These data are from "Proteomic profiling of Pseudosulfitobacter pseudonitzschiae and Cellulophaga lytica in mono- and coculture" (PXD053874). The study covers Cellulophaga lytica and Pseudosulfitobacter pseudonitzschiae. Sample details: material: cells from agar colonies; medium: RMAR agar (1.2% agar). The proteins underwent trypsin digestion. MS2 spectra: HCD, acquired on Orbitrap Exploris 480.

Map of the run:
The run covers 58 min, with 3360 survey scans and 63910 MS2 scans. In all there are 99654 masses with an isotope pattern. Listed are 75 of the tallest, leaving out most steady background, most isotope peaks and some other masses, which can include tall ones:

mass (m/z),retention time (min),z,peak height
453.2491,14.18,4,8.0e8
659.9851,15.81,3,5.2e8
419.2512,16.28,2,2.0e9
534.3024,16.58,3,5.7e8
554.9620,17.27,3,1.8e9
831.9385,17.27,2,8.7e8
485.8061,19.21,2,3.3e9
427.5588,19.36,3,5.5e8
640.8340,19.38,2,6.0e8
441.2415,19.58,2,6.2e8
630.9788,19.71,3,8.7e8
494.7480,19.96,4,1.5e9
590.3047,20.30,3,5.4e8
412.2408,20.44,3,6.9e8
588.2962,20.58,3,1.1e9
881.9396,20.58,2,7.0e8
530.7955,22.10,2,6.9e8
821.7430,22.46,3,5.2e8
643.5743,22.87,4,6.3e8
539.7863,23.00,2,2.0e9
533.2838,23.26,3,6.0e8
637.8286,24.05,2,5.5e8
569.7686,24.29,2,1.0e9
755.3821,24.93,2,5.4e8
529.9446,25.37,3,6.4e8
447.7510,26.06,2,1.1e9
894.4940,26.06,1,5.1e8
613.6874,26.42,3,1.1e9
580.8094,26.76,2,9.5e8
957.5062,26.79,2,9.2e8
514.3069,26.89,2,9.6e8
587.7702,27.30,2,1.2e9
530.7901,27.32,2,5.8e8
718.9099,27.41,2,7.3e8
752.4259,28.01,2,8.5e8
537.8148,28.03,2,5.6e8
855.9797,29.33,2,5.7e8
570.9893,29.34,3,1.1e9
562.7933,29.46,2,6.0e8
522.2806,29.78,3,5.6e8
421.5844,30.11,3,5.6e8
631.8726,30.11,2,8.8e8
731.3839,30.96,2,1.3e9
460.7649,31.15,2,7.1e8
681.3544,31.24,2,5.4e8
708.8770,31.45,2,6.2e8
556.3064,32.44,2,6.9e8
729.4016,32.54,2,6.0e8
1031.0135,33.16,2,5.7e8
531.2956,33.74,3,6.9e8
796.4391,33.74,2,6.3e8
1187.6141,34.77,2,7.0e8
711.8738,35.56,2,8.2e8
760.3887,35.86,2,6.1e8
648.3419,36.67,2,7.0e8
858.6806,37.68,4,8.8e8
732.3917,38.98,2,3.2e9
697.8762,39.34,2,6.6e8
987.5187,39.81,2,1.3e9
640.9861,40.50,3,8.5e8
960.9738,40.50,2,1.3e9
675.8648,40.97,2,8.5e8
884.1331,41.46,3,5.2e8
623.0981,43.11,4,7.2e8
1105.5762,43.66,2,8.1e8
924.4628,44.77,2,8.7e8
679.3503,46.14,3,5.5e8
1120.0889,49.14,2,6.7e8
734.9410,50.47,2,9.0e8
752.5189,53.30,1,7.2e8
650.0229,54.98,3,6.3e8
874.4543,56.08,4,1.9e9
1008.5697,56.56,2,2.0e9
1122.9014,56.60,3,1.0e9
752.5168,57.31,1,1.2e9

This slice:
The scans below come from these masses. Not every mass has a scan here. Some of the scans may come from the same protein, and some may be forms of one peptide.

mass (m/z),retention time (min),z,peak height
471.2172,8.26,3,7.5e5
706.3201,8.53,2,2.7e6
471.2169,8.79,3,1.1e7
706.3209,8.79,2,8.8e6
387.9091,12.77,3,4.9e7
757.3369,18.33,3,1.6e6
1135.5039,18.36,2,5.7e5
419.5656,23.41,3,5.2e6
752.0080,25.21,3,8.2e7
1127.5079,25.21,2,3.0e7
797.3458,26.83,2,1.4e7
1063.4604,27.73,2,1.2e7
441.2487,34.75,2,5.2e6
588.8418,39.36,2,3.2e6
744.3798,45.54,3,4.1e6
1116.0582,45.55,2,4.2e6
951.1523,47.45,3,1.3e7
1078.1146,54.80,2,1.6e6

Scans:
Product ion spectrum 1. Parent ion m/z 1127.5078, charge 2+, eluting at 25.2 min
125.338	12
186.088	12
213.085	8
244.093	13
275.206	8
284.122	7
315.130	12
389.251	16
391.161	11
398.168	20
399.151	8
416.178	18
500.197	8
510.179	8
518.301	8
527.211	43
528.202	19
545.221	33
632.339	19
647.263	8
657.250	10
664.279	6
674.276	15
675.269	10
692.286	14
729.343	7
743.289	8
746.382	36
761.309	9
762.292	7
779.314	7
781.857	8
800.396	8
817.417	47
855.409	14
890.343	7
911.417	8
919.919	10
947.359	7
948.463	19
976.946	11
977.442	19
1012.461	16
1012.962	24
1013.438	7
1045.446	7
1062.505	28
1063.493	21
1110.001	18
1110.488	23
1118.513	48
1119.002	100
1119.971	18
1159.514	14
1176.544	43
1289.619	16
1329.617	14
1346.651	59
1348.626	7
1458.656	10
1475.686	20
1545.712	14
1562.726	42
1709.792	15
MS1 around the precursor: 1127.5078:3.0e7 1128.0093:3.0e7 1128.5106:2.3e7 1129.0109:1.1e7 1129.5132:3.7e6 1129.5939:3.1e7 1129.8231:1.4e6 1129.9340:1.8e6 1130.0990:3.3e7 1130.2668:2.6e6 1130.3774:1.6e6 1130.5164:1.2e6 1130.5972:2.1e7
Candidates, best first:
#1 ETANEFSEGLNNMANNENKK	secure, 99%
From: TM2 domain-containing protein (Celly_1754, F0RBF6)
Annotated peaks: 186.088 (int AN), 213.085 (b(2)-H2O), 244.093 (int NE), 275.206 (y(2)), 284.122 (b(3)-H2O), 315.130 (int ANE), 389.251 (y(3)), 391.161 (int NEF), 398.168 (b(4)-H2O), 399.151 (b(4)-NH3), 416.178 (b(4)), 518.301 (y(4)), 527.211 (b(5)-H2O), 528.202 (b(5)-NH3), 545.221 (b(5)), 632.339 (y(5)), 674.276 (b(6)-H2O), 675.269 (b(6)-NH3), 692.286 (b(6)), 729.343 (y(6)-NH3), 746.382 (y(6)), 761.309 (b(7)-H2O), 762.292 (b(7)-NH3), 779.314 (b(7)), 781.857 (y(14) 2+), 800.396 (y(7)-NH3), 817.417 (y(7)), 855.409 (y(15) 2+), 890.343 (b(8)-H2O), 911.417 (y(16)-NH3 2+), 919.919 (y(16) 2+), 947.359 (b(9)-H2O), 948.463 (y(8)), 976.946 (y(17) 2+), 977.442 (y(17) 2+ isotope), 1012.461 (y(18) 2+), 1012.962 (y(18) 2+ isotope), 1045.446 (b(19)-H2O 2+), 1062.505 (y(9)), 1118.513 (prec-H2O 2+), 1119.002 (prec-NH3 2+), 1159.514 (y(10)-NH3), 1176.544 (y(10)), 1289.619 (y(11)), 1329.617 (y(12)-NH3), 1346.651 (y(12)), 1458.656 (y(13)-NH3), 1475.686 (y(13)), 1545.712 (y(14)-NH3), 1562.726 (y(14)), 1709.792 (y(15))

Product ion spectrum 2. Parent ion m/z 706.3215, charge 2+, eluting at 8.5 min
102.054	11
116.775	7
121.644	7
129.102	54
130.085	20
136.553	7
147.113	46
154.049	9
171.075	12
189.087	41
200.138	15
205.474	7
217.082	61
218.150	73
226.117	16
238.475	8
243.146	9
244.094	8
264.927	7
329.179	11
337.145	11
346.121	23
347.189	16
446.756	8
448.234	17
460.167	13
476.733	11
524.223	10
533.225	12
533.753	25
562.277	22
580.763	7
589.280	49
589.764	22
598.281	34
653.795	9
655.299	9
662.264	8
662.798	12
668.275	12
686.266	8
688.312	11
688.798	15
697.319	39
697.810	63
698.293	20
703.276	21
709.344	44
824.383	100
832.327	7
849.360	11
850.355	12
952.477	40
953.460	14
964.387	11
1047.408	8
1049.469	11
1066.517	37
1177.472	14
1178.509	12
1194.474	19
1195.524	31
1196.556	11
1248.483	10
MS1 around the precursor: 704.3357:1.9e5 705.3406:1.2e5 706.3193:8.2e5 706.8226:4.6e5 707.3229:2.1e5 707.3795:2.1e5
Candidates, best first:
#1 SEENKDFNTEAK	secure, 99%
From: TM2 domain-containing protein (Celly_1754, F0RBF6)
Annotated peaks: 102.054 (imm(E)), 129.102 (y(1)-H2O), 130.085 (y(1)-NH3), 147.113 (y(1)), 189.087 (a(2)), 200.138 (y(2)-H2O), 217.082 (b(2)), 218.150 (y(2)), 329.179 (y(3)-H2O), 346.121 (b(3)), 347.189 (y(3)), 448.234 (y(4)), 460.167 (b(4)), 476.733 (y(8) 2+), 524.223 (b(9)-H2O 2+), 533.225 (b(9) 2+), 533.753 (y(9) 2+), 562.277 (y(5)), 589.280 (y(10)-H2O 2+), 589.764 (y(10)-NH3 2+), 598.281 (y(10) 2+), 653.795 (y(11)-H2O 2+), 662.798 (y(11) 2+), 686.266 (b(6)-NH3), 697.319 (prec-H2O 2+), 697.810 (prec-NH3 2+), 703.276 (b(6)), 709.344 (y(6)), 824.383 (y(7)), 832.327 (b(7)-H2O), 850.355 (b(7)), 952.477 (y(8)), 964.387 (b(8)), 1047.408 (b(9)-H2O), 1049.469 (y(9)-NH3), 1066.517 (y(9)), 1177.472 (b(10)-NH3), 1178.509 (y(10)-NH3), 1194.474 (b(10)), 1195.524 (y(10)), 1248.483 (b(11)-NH3)

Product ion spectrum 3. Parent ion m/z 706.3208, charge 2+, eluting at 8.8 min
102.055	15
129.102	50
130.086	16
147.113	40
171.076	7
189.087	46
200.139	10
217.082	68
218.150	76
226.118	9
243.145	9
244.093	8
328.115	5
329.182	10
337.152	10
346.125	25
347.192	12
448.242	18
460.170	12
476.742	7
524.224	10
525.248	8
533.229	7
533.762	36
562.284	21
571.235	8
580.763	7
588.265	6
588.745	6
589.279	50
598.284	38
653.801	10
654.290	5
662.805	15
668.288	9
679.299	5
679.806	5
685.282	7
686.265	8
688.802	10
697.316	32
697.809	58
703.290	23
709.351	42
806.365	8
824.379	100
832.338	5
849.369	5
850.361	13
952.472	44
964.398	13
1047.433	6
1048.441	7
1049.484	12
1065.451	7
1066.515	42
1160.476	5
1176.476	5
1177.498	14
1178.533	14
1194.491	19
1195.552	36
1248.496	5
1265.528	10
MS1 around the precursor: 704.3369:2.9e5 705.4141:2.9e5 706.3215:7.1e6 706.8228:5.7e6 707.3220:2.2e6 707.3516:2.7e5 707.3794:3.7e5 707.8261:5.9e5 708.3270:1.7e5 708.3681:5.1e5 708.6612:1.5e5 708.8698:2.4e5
Same precursor as scan 2 and at about the same time. Recurring here: that scan's y(6), y(7), y(8), y(8) 2+, y(9), y(9) 2+, y(10) 2+ and y(11) 2+.
Candidates, best first:
#1 SEENKDFNTEAK	secure, 99%
From: TM2 domain-containing protein (Celly_1754, F0RBF6)
Annotated peaks: 102.055 (imm(E)), 129.102 (y(1)-H2O), 130.086 (y(1)-NH3), 147.113 (y(1)), 189.087 (a(2)), 200.139 (y(2)-H2O), 217.082 (b(2)), 218.150 (y(2)), 243.145 (int NK), 244.093 (int EN), 328.115 (b(3)-H2O), 329.182 (y(3)-H2O), 346.125 (b(3)), 347.192 (y(3)), 448.242 (y(4)), 460.170 (b(4)), 476.742 (y(8) 2+), 524.224 (b(9)-H2O 2+), 525.248 (y(9)-NH3 2+), 533.229 (b(9) 2+), 533.762 (y(9) 2+), 562.284 (y(5)), 571.235 (b(5)-NH3), 588.265 (b(5)), 588.745 (b(10)-H2O 2+), 589.279 (y(10)-H2O 2+), 598.284 (y(10) 2+), 653.801 (y(11)-H2O 2+), 654.290 (y(11)-NH3 2+), 662.805 (y(11) 2+), 685.282 (b(6)-H2O), 686.265 (b(6)-NH3), 697.316 (prec-H2O 2+), 697.809 (prec-NH3 2+), 703.290 (b(6)), 709.351 (y(6)), 806.365 (y(7)-H2O), 824.379 (y(7)), 850.361 (b(7)), 952.472 (y(8)), 964.398 (b(8)), 1047.433 (b(9)-H2O), 1048.441 (b(9)-H2O isotope), 1049.484 (y(9)-NH3), 1065.451 (b(9)), 1066.515 (y(9)), 1176.476 (b(10)-H2O), 1178.533 (y(10)-NH3), 1194.491 (b(10)), 1195.552 (y(10)), 1248.496 (b(11)-NH3), 1265.528 (b(11))

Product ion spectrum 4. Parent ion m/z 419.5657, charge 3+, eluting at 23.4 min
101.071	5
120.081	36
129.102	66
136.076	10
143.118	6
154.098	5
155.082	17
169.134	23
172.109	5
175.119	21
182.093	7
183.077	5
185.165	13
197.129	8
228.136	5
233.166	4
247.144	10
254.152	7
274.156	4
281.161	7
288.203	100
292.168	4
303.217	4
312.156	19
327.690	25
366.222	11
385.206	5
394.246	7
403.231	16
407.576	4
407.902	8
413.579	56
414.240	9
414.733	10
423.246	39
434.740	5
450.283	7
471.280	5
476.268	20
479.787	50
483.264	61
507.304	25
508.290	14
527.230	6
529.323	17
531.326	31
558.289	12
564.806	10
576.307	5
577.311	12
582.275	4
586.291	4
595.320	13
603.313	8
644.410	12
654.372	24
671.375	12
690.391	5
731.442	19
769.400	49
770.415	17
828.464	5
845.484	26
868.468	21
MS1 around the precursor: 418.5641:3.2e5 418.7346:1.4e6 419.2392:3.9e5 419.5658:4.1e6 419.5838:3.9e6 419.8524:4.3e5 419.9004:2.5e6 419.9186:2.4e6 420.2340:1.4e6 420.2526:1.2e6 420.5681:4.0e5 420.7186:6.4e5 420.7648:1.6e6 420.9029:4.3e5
Candidates, best first:
#1 KYPVDFGFKR	secure, 99%
From: DUF3857 domain-containing protein (Celly_2268, F0RG97)
Annotated peaks: 120.081 (imm(F)), 136.076 (imm(Y)), 175.119 (y(1)), 274.156 (b(2)-H2O), 292.168 (b(2)), 303.217 (y(2)), 312.156 (int PVD), 327.690 (y(5) 2+), 385.206 (y(6) 2+), 434.740 (y(7) 2+), 450.283 (y(3)), 483.264 (y(8) 2+), 507.304 (y(4)), 586.291 (b(5)-NH3), 603.313 (b(5)), 654.372 (y(5)), 769.400 (y(6)), 868.468 (y(7))

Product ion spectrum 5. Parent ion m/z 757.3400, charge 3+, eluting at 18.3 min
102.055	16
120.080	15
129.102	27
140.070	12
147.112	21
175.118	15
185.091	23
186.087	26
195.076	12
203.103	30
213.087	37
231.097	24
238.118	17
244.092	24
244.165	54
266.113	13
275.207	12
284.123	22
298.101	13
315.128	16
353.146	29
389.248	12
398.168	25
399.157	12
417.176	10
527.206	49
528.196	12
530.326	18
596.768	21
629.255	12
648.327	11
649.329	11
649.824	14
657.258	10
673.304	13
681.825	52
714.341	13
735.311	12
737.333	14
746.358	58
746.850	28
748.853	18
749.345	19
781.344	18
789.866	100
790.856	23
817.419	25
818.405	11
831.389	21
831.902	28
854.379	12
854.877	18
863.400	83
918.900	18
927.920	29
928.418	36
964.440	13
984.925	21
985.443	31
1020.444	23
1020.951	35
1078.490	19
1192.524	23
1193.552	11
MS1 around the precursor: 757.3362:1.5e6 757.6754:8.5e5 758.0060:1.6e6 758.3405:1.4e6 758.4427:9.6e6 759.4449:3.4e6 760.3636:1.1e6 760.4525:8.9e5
Compared with scan 1, this peptide measures about 16.00 Da heavier. The peaks in common include that scan's y(2), y(3) and y(7). Shifted by that mass, divided by the ion's charge: scan 1's y(8) to 964.440, y(14) 2+ to 789.866, y(15) 2+ to 863.400, y(16) 2+ to 927.920, y(17) 2+ to 984.925.
Candidates, best first:
#1 ETANEFSEGLNNM(ox)ANNENKK	secure, 99%
From: TM2 domain-containing protein (Celly_1754, F0RBF6)
Annotated peaks: 102.055 (a(1)), 120.080 (imm(F)), 129.102 (y(1)-H2O), 147.112 (y(1)), 186.087 (int AN), 203.103 (a(2)), 213.087 (b(2)-H2O), 231.097 (b(2)), 244.092 (int NE), 275.207 (y(2)), 284.123 (b(3)-H2O), 315.128 (int ANE), 389.248 (y(3)), 398.168 (b(4)-H2O), 399.157 (b(4)-NH3), 527.206 (b(5)-H2O), 528.196 (b(5)-NH3), 596.768 (y(10) 2+), 649.824 (y(12)-CH4SO 2+), 673.304 (y(12)-NH3 2+), 681.825 (y(12) 2+), 714.341 (y(13)-CH4SO 2+), 737.333 (y(13)-H2O 2+), 746.358 (y(13) 2+), 781.344 (y(14)-NH3 2+), 789.866 (y(14) 2+), 817.419 (y(7)), 854.379 (y(15)-H2O 2+), 854.877 (y(15)-NH3 2+), 863.400 (y(15) 2+), 918.900 (y(16)-H2O 2+), 927.920 (y(16) 2+), 928.418 (y(16) 2+ isotope), 964.440 (y(8)), 984.925 (y(17) 2+), 1020.444 (y(18) 2+), 1020.951 (y(18) 2+ isotope), 1078.490 (b(10)), 1192.524 (b(11))

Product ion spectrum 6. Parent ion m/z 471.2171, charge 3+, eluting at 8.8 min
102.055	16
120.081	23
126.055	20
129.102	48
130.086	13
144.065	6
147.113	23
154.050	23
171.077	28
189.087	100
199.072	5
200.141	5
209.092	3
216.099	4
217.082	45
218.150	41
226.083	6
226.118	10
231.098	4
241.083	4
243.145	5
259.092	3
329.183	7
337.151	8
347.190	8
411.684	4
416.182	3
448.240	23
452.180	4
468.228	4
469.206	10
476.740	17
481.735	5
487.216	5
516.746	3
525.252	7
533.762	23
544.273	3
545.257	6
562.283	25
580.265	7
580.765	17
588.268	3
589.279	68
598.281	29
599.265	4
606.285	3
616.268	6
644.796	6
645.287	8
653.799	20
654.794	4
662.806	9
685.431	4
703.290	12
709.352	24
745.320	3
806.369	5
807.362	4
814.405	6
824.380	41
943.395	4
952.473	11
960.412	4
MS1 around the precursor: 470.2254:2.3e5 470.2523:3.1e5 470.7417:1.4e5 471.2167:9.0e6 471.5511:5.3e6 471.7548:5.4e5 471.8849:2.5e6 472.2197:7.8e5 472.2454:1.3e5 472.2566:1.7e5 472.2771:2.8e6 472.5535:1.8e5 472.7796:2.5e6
Same neutral mass as scan 2, in a different charge state and at about the same time. The peaks in common include scan 2's y(5), y(6), y(7), y(8), y(8) 2+, y(9) 2+, y(10) 2+ and y(11) 2+.
Candidates, best first:
#1 SEENKDFNTEAK	secure, 99%
From: TM2 domain-containing protein (Celly_1754, F0RBF6)
Annotated peaks: 102.055 (imm(E)), 120.081 (imm(F)), 129.102 (y(1)-H2O), 130.086 (y(1)-NH3), 147.113 (y(1)), 189.087 (a(2)), 199.072 (b(2)-H2O), 200.141 (y(2)-H2O), 216.099 (int NT), 217.082 (b(2)), 218.150 (y(2)), 231.098 (int TE), 241.083 (int EE-H2O), 243.145 (int NK), 259.092 (int EE), 329.183 (y(3)-H2O), 347.190 (y(3)), 448.240 (y(4)), 468.228 (y(8)-NH3 2+), 476.740 (y(8) 2+), 487.216 (int ENKD), 525.252 (y(9)-NH3 2+), 533.762 (y(9) 2+), 544.273 (y(5)-H2O), 545.257 (y(5)-NH3), 562.283 (y(5)), 588.268 (b(5)), 589.279 (y(10)-H2O 2+), 598.281 (y(10) 2+), 653.799 (y(11)-H2O 2+), 662.806 (y(11) 2+), 703.290 (b(6)), 709.352 (y(6)), 806.369 (y(7)-H2O), 824.380 (y(7)), 952.473 (y(8))

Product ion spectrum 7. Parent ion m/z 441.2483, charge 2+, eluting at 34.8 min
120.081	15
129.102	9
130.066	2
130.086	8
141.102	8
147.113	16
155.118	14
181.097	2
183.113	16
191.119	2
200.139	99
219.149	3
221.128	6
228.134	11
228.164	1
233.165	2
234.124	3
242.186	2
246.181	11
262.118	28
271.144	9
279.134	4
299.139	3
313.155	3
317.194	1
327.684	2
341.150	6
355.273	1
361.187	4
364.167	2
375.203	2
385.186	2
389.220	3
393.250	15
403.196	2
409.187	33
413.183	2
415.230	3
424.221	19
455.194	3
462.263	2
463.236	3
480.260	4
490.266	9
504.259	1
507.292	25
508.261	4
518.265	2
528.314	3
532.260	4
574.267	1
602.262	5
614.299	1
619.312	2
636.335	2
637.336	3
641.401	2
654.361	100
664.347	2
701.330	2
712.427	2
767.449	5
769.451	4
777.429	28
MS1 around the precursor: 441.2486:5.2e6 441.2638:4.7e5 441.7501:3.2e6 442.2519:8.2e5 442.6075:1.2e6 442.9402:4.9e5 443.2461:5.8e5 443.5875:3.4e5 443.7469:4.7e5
Candidates, best first:
#1 NIFNFVK	secure, 99%
From: DUF3857 domain-containing protein (Celly_2268, F0RG97)
Annotated peaks: 120.081 (imm(F)), 129.102 (y(1)-H2O), 130.086 (y(1)-NH3), 147.113 (y(1)), 200.139 (a(2)), 228.134 (b(2)), 234.124 (int FN-CO), 246.181 (y(2)), 262.118 (int FN), 327.684 (y(5) 2+), 361.187 (int NFV), 375.203 (b(3)), 393.250 (y(3)), 409.187 (int FNF), 490.266 (y(4)-NH3), 507.292 (y(4)), 637.336 (y(5)-NH3), 654.361 (y(5)), 767.449 (y(6))

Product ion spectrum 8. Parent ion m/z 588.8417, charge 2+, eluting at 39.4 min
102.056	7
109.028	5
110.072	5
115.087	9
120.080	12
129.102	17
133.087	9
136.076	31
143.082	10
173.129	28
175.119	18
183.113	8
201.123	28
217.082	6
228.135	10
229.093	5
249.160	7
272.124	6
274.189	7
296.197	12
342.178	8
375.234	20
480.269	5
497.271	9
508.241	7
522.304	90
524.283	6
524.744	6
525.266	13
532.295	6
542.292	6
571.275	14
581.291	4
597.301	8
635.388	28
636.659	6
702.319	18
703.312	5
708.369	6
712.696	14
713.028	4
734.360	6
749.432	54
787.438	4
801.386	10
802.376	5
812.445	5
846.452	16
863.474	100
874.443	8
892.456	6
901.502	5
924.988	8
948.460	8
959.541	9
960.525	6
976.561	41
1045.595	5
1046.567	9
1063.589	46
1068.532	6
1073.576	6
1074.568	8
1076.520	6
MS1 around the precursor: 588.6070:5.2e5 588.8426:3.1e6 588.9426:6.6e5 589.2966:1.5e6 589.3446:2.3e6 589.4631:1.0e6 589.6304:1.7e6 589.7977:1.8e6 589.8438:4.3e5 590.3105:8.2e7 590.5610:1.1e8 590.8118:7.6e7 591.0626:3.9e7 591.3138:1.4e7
Candidates, best first:
#1 LSLNNIFTVR	secure, 99%
From: DUF3857 domain-containing protein (Celly_2268, F0RG97)
Annotated peaks: 120.080 (imm(F)), 173.129 (a(2)), 175.119 (y(1)), 183.113 (b(2)-H2O), 201.123 (b(2)), 228.135 (int LN), 229.093 (int NN), 274.189 (y(2)), 296.197 (b(3)-H2O), 342.178 (int LNN), 375.234 (y(3)), 480.269 (y(8)-NH3 2+), 522.304 (y(4)), 524.283 (b(5)-H2O), 525.266 (b(5)-NH3), 532.295 (y(9) 2+), 542.292 (b(5)), 635.388 (y(5)), 749.432 (y(6)), 846.452 (y(7)-NH3), 863.474 (y(7)), 976.561 (y(8)), 1046.567 (y(9)-NH3), 1063.589 (y(9))
Probable second peptide in the scan: AAEMGVEQFVMGMAHR, charge 3, m/z 588.61; its peaks: 143.082 (b(2)), 272.124 (b(3)), 571.275 (y(5)), 702.319 (y(6)), 801.386 (y(7)), 948.460 (y(8)), 1076.520 (y(9))

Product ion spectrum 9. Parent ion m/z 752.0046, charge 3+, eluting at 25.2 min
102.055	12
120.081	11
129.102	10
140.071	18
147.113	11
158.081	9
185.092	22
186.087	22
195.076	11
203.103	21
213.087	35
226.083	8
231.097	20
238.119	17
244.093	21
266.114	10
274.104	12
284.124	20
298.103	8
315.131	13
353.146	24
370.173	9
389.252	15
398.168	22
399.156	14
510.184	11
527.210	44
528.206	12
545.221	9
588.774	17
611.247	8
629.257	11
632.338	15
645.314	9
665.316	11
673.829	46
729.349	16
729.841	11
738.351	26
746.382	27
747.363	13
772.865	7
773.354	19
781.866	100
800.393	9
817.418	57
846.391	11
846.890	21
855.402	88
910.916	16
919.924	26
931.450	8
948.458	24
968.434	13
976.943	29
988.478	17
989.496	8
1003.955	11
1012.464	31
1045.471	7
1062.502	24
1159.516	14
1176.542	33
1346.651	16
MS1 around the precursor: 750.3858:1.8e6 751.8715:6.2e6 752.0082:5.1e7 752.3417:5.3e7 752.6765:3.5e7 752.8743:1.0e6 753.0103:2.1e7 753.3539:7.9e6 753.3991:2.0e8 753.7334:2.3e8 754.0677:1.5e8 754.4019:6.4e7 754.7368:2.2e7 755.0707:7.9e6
Same neutral mass as scan 1, at another charge and at about the same time. The peaks in common include that scan's y(9), y(10), y(12), y(14) 2+, y(15) 2+, y(16) 2+, y(17) 2+ and y(18) 2+.
Candidates, best first:
#1 ETANEFSEGLNNMANNENKK	secure, 99%
From: TM2 domain-containing protein (Celly_1754, F0RBF6)
Annotated peaks: 102.055 (a(1)), 120.081 (imm(F)), 129.102 (y(1)-H2O), 147.113 (y(1)), 186.087 (int AN), 203.103 (a(2)), 213.087 (b(2)-H2O), 226.083 (int NE-H2O), 231.097 (b(2)), 244.093 (int NE), 274.104 (int SEG), 284.124 (b(3)-H2O), 315.131 (int ANE), 389.252 (y(3)), 398.168 (b(4)-H2O), 399.156 (b(4)-NH3), 527.210 (b(5)-H2O), 545.221 (b(5)), 588.774 (y(10) 2+), 632.338 (y(5)), 645.314 (y(11) 2+), 665.316 (y(12)-NH3 2+), 673.829 (y(12) 2+), 729.349 (y(6)-NH3), 729.841 (y(13)-NH3 2+), 738.351 (y(13) 2+), 746.382 (y(6)), 772.865 (y(14)-H2O 2+), 773.354 (y(14)-NH3 2+), 781.866 (y(14) 2+), 800.393 (y(7)-NH3), 817.418 (y(7)), 846.391 (y(15)-H2O 2+), 846.890 (y(15)-NH3 2+), 855.402 (y(15) 2+), 910.916 (y(16)-H2O 2+), 919.924 (y(16) 2+), 948.458 (y(8)), 968.434 (y(17)-NH3 2+), 976.943 (y(17) 2+), 1003.955 (y(18)-NH3 2+), 1012.464 (y(18) 2+), 1045.471 (y(9)-NH3), 1062.502 (y(9)), 1159.516 (y(10)-NH3), 1176.542 (y(10)), 1346.651 (y(12))

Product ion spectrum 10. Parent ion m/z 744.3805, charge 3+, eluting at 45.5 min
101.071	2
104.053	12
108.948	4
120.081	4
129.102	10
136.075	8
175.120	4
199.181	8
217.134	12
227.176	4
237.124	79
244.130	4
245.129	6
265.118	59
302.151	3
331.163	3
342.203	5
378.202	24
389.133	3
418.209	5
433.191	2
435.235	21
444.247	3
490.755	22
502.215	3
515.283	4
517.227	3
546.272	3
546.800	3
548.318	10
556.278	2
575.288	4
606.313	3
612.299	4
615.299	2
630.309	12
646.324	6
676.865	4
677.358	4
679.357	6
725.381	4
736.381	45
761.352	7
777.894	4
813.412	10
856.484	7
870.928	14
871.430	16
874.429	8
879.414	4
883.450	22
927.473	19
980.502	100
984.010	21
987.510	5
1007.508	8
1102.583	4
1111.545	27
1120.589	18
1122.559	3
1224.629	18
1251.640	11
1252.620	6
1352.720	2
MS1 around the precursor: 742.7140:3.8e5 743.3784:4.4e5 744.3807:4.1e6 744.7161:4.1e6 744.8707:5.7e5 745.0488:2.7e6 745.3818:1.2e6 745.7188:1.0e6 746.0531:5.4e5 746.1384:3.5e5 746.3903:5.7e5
Candidates, best first:
#1 TYLLDASDKLMPFGMLPYR	secure, 99%
From: DUF3857 domain-containing protein (Celly_2268, F0RG97)
Annotated peaks: 104.053 (imm(M)), 120.081 (imm(F)), 136.075 (imm(Y)), 175.120 (y(1)), 199.181 (int LL-CO), 217.134 (int PF-CO), 227.176 (int LL), 237.124 (a(2)), 244.130 (int DK), 245.129 (int PF), 265.118 (b(2)), 302.151 (int PFG), 331.163 (int SDK), 342.203 (int LLD), 378.202 (b(3)), 389.133 (int DASD), 418.209 (y(3)-NH3), 433.191 (int MPFG), 435.235 (y(3)), 444.247 (int SDKL), 490.755 (y(8) 2+), 546.272 (int PFGML), 548.318 (y(4)), 556.278 (y(9) 2+), 606.313 (b(5)), 676.865 (y(11) 2+), 679.357 (y(5)), 736.381 (y(6)), 777.894 (y(13) 2+), 813.412 (y(14) 2+), 870.928 (y(15) 2+), 871.430 (y(15) 2+ isotope), 879.414 (b(8)), 883.450 (y(7)), 927.473 (y(16) 2+), 980.502 (y(8)), 984.010 (y(17) 2+), 1007.508 (b(9)), 1102.583 (b(10)-H2O), 1111.545 (y(9)), 1120.589 (b(10)), 1224.629 (y(10)), 1251.640 (b(11)), 1352.720 (y(11))

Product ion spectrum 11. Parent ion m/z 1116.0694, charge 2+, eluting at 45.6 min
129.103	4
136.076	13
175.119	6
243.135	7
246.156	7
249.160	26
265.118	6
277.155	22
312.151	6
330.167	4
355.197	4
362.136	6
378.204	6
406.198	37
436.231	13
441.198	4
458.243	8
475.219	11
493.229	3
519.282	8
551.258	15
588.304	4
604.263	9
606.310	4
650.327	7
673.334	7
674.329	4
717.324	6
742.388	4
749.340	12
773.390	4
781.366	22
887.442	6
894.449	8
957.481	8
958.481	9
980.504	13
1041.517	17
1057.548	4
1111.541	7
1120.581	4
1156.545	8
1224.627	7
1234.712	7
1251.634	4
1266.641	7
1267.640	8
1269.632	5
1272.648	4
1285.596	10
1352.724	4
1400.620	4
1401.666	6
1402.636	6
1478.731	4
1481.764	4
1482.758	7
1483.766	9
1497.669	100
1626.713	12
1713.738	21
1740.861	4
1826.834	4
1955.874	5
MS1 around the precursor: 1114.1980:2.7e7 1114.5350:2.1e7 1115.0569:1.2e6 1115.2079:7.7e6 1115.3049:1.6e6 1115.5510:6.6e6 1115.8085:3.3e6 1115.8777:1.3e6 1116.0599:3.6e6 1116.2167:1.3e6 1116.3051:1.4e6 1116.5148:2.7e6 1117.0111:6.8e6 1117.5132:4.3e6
Same neutral mass as scan 10, at another charge and at about the same time. Recurring here: scan 10's b(5), b(10), b(11), y(1), y(8), y(9), y(10) and y(11).
Candidates, best first:
#1 TYLLDASDKLMPFGMLPYR	probable, 90%
From: DUF3857 domain-containing protein (Celly_2268, F0RG97)
Annotated peaks: 136.076 (imm(Y)), 175.119 (y(1)), 265.118 (b(2)), 378.204 (b(3)), 588.304 (b(5)-H2O), 606.310 (b(5)), 980.504 (y(8)), 1111.541 (y(9)), 1120.581 (b(10)), 1224.627 (y(10)), 1251.634 (b(11)), 1352.724 (y(11)), 1478.731 (b(13)-NH3), 1740.861 (y(15))
Probable second peptide in the scan: YIELSEPDEDFIMVDFNR, charge 2, m/z 1116.51; its peaks: 277.155 (b(2)), 406.198 (b(3)), 436.231 (y(3)), 519.282 (b(4)), 551.258 (y(4)), 650.327 (y(5)), 781.366 (y(6)), 894.449 (y(7)), 1041.517 (y(8)), 1156.545 (y(9)), 1285.596 (y(10)), 1400.620 (y(11)), 1497.669 (y(12)), 1626.713 (y(13)), 1713.738 (y(14)), 1826.834 (y(15)), 1955.874 (y(16))

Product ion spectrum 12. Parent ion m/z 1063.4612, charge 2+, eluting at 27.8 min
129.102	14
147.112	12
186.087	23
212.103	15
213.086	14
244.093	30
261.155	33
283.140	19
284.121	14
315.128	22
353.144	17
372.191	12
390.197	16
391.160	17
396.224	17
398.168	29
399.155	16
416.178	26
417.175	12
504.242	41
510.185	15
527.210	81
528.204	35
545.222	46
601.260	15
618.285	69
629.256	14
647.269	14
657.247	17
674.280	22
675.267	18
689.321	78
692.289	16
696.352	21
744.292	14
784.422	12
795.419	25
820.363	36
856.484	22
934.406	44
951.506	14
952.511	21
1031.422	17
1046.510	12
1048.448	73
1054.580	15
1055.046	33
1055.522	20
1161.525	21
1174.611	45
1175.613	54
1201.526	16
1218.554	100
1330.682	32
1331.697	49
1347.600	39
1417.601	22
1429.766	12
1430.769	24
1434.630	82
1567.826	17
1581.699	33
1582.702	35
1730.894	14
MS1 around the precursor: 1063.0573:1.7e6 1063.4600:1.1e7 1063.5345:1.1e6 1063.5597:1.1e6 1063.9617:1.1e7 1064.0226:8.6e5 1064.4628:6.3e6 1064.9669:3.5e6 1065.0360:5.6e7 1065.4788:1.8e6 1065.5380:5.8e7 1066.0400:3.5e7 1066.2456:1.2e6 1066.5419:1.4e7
Against scan 9, the neutral mass is about 128.08 Da lighter. The peaks in common include scan 9's b(5) and y(1). Moved by the same mass: that scan's y(5) to 504.242 (y(4) here), y(6) to 618.285 (y(5) here), y(7) to 689.321 (y(6) here), y(8) to 820.363 (y(7) here), y(9) to 934.406 (y(8) here).
Candidates, best first:
#1 ETANEFSEGLNNMANNENK	secure, 99%
From: TM2 domain-containing protein (Celly_1754, F0RBF6)
Annotated peaks: 129.102 (y(1)-H2O), 147.112 (y(1)), 186.087 (int AN), 213.086 (b(2)-H2O), 244.093 (int NE), 261.155 (y(2)), 284.121 (b(3)-H2O), 315.128 (int ANE), 372.191 (y(3)-H2O), 390.197 (y(3)), 391.160 (int NEF), 398.168 (b(4)-H2O), 399.155 (b(4)-NH3), 416.178 (b(4)), 504.242 (y(4)), 527.210 (b(5)-H2O), 545.222 (b(5)), 601.260 (y(5)-NH3), 618.285 (y(5)), 674.280 (b(6)-H2O), 675.267 (b(6)-NH3), 689.321 (y(6)), 692.289 (b(6)), 820.363 (y(7)), 934.406 (y(8)), 1031.422 (y(9)-NH3), 1048.448 (y(9)), 1161.525 (y(10)), 1201.526 (y(11)-NH3), 1218.554 (y(11)), 1347.600 (y(12)), 1417.601 (y(13)-NH3), 1434.630 (y(13)), 1581.699 (y(14)), 1582.702 (y(14) isotope)
Probable second peptide in the scan: NPAIYHVGVPTISGTGAEVSR, charge 2, m/z 1063.06; its peaks: 212.103 (b(2)), 283.140 (b(3)), 396.224 (b(4)), 795.419 (b(7)), 951.506 (b(9)), 1174.611 (y(12)), 1429.766 (y(15))

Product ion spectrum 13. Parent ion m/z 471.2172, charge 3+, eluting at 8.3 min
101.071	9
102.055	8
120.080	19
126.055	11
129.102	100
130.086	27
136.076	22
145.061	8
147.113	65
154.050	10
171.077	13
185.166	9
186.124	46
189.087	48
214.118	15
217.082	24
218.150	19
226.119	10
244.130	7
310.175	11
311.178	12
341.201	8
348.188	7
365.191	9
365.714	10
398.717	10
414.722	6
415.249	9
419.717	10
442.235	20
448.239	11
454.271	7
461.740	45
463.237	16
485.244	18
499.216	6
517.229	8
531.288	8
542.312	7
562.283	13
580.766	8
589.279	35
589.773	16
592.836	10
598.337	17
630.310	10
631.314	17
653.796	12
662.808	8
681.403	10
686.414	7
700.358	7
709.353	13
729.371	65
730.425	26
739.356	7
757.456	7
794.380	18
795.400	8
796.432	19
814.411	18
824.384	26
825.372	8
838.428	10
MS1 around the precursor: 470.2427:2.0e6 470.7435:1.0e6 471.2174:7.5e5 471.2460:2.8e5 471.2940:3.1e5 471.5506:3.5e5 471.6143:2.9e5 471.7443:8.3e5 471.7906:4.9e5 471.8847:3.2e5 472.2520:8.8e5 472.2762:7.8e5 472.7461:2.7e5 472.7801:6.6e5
Same precursor as scan 6. The peaks in common include that scan's b(2), y(1), y(2), y(4), y(5), y(6), y(7) and y(11) 2+.
Candidates, best first:
#1 SEENKDFNTEAK	secure, 99%
From: TM2 domain-containing protein (Celly_1754, F0RBF6)
Annotated peaks: 102.055 (imm(E)), 120.080 (imm(F)), 129.102 (y(1)-H2O), 130.086 (y(1)-NH3), 147.113 (y(1)), 189.087 (a(2)), 217.082 (b(2)), 218.150 (y(2)), 448.239 (y(4)), 562.283 (y(5)), 589.279 (y(10)-H2O 2+), 589.773 (y(10)-NH3 2+), 653.796 (y(11)-H2O 2+), 662.808 (y(11) 2+), 709.353 (y(6)), 824.384 (y(7))

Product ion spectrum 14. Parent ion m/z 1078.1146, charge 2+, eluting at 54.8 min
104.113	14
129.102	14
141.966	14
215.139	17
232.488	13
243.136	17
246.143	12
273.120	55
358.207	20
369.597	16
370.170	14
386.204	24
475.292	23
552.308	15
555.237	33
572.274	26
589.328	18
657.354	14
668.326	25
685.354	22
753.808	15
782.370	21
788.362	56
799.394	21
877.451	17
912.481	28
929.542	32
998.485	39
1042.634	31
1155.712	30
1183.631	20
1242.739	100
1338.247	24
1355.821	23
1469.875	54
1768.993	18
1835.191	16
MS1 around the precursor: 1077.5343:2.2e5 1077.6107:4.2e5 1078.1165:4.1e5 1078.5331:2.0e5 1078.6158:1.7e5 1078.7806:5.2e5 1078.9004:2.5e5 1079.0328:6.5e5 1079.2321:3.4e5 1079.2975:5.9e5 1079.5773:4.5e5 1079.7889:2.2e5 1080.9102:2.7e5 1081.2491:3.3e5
Candidates, best first:
#1 TGNIGEINISLINLLNSAGLK selected as M+1	secure, 99%
From: DUF3857 domain-containing protein (Celly_2268, F0RG97)
Annotated peaks: 129.102 (y(1)-H2O), 215.139 (int EI-CO), 243.136 (int EI), 273.120 (b(3)), 358.207 (a(4)), 386.204 (b(4)), 475.292 (y(5)), 555.237 (b(6)-NH3), 572.274 (b(6)), 589.328 (y(6)), 657.354 (a(7)), 668.326 (b(7)-NH3), 685.354 (b(7)), 782.370 (b(8)-NH3), 799.394 (b(8)), 912.481 (b(9)), 929.542 (y(9)), 1042.634 (y(10)), 1155.712 (y(11)), 1242.739 (y(12)), 1355.821 (y(13)), 1469.875 (y(14)), 1768.993 (y(17))

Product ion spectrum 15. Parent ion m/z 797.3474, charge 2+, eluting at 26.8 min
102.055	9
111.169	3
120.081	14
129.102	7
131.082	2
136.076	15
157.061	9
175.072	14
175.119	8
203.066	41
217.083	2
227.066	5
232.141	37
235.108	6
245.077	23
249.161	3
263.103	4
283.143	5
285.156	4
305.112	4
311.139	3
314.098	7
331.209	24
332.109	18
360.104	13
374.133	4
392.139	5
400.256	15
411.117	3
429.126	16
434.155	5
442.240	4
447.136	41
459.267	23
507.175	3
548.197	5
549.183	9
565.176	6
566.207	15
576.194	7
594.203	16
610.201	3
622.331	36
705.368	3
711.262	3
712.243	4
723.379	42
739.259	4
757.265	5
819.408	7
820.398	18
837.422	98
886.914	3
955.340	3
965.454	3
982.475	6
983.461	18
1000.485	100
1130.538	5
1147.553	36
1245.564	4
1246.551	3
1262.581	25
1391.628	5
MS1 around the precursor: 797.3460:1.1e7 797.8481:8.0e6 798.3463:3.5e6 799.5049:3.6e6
Candidates, best first:
#1 SDEDFYNTYQVGR	secure, 99%
From: TM2 domain-containing protein (Celly_1754, F0RBF6)
Annotated peaks: 102.055 (imm(E)), 120.081 (imm(F)), 136.076 (imm(Y)), 175.072 (a(2)), 175.119 (y(1)), 203.066 (b(2)), 217.083 (int DE-CO), 227.066 (int DE-H2O), 232.141 (y(2)), 235.108 (int DF-CO), 245.077 (int DE), 263.103 (int DF), 283.143 (int FY-CO), 285.156 (int QVG), 311.139 (int FY), 314.098 (b(3)-H2O), 331.209 (y(3)), 332.109 (b(3)), 360.104 (int DED), 429.126 (b(4)-H2O), 442.240 (y(4)-NH3), 447.136 (b(4)), 459.267 (y(4)), 507.175 (int DEDF), 566.207 (a(5)), 576.194 (b(5)-H2O), 594.203 (b(5)), 622.331 (y(5)), 705.368 (y(6)-H2O), 723.379 (y(6)), 739.259 (b(6)-H2O), 757.265 (b(6)), 819.408 (y(7)-H2O), 820.398 (y(7)-NH3), 837.422 (y(7)), 955.340 (b(8)-NH3), 982.475 (y(8)-H2O), 983.461 (y(8)-NH3), 1000.485 (y(8)), 1147.553 (y(9)), 1245.564 (y(10)-NH3), 1262.581 (y(10)), 1391.628 (y(11))

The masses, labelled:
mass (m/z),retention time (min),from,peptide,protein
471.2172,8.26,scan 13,SEENKDFNTEAK,TM2 domain-containing protein (F0RBF6)
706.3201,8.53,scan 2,SEENKDFNTEAK,TM2 domain-containing protein (F0RBF6)
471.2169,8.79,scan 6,SEENKDFNTEAK,TM2 domain-containing protein (F0RBF6)
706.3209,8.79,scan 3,SEENKDFNTEAK,TM2 domain-containing protein (F0RBF6)
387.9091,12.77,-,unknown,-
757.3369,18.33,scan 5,ETANEFSEGLNNM(ox)ANNENKK,TM2 domain-containing protein (F0RBF6)
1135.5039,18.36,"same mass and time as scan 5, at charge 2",ETANEFSEGLNNM(ox)ANNENKK,TM2 domain-containing protein (F0RBF6)
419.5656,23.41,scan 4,KYPVDFGFKR,DUF3857 domain-containing protein (F0RG97)
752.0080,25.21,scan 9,ETANEFSEGLNNMANNENKK,TM2 domain-containing protein (F0RBF6)
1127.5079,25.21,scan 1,ETANEFSEGLNNMANNENKK,TM2 domain-containing protein (F0RBF6)
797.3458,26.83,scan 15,SDEDFYNTYQVGR,TM2 domain-containing protein (F0RBF6)
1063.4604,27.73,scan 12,ETANEFSEGLNNMANNENK,TM2 domain-containing protein (F0RBF6)
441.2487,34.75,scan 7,NIFNFVK,DUF3857 domain-containing protein (F0RG97)
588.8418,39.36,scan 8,LSLNNIFTVR,DUF3857 domain-containing protein (F0RG97)
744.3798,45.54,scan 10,TYLLDASDKLMPFGMLPYR,DUF3857 domain-containing protein (F0RG97)
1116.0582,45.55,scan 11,TYLLDASDKLMPFGMLPYR,DUF3857 domain-containing protein (F0RG97)
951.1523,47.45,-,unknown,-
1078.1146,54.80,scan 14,TGNIGEINISLINLLNSAGLK selected as M+1,DUF3857 domain-containing protein (F0RG97)

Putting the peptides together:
- Scans 1, 2, 3, 5, 6, 9, 12, 13 and 15: 4 peptides of TM2 domain-containing protein (Celly_1754, F0RBF6). These scans cover residues 2-33 and 88-100 of its 104 residues.
- Scans 4, 7, 8, 10, 11 and 14: 5 peptides of DUF3857 domain-containing protein (Celly_2268, F0RG97). These scans cover residues 118-127, 315-321, 346-366, 403-421 and 560-569 of its 656 residues.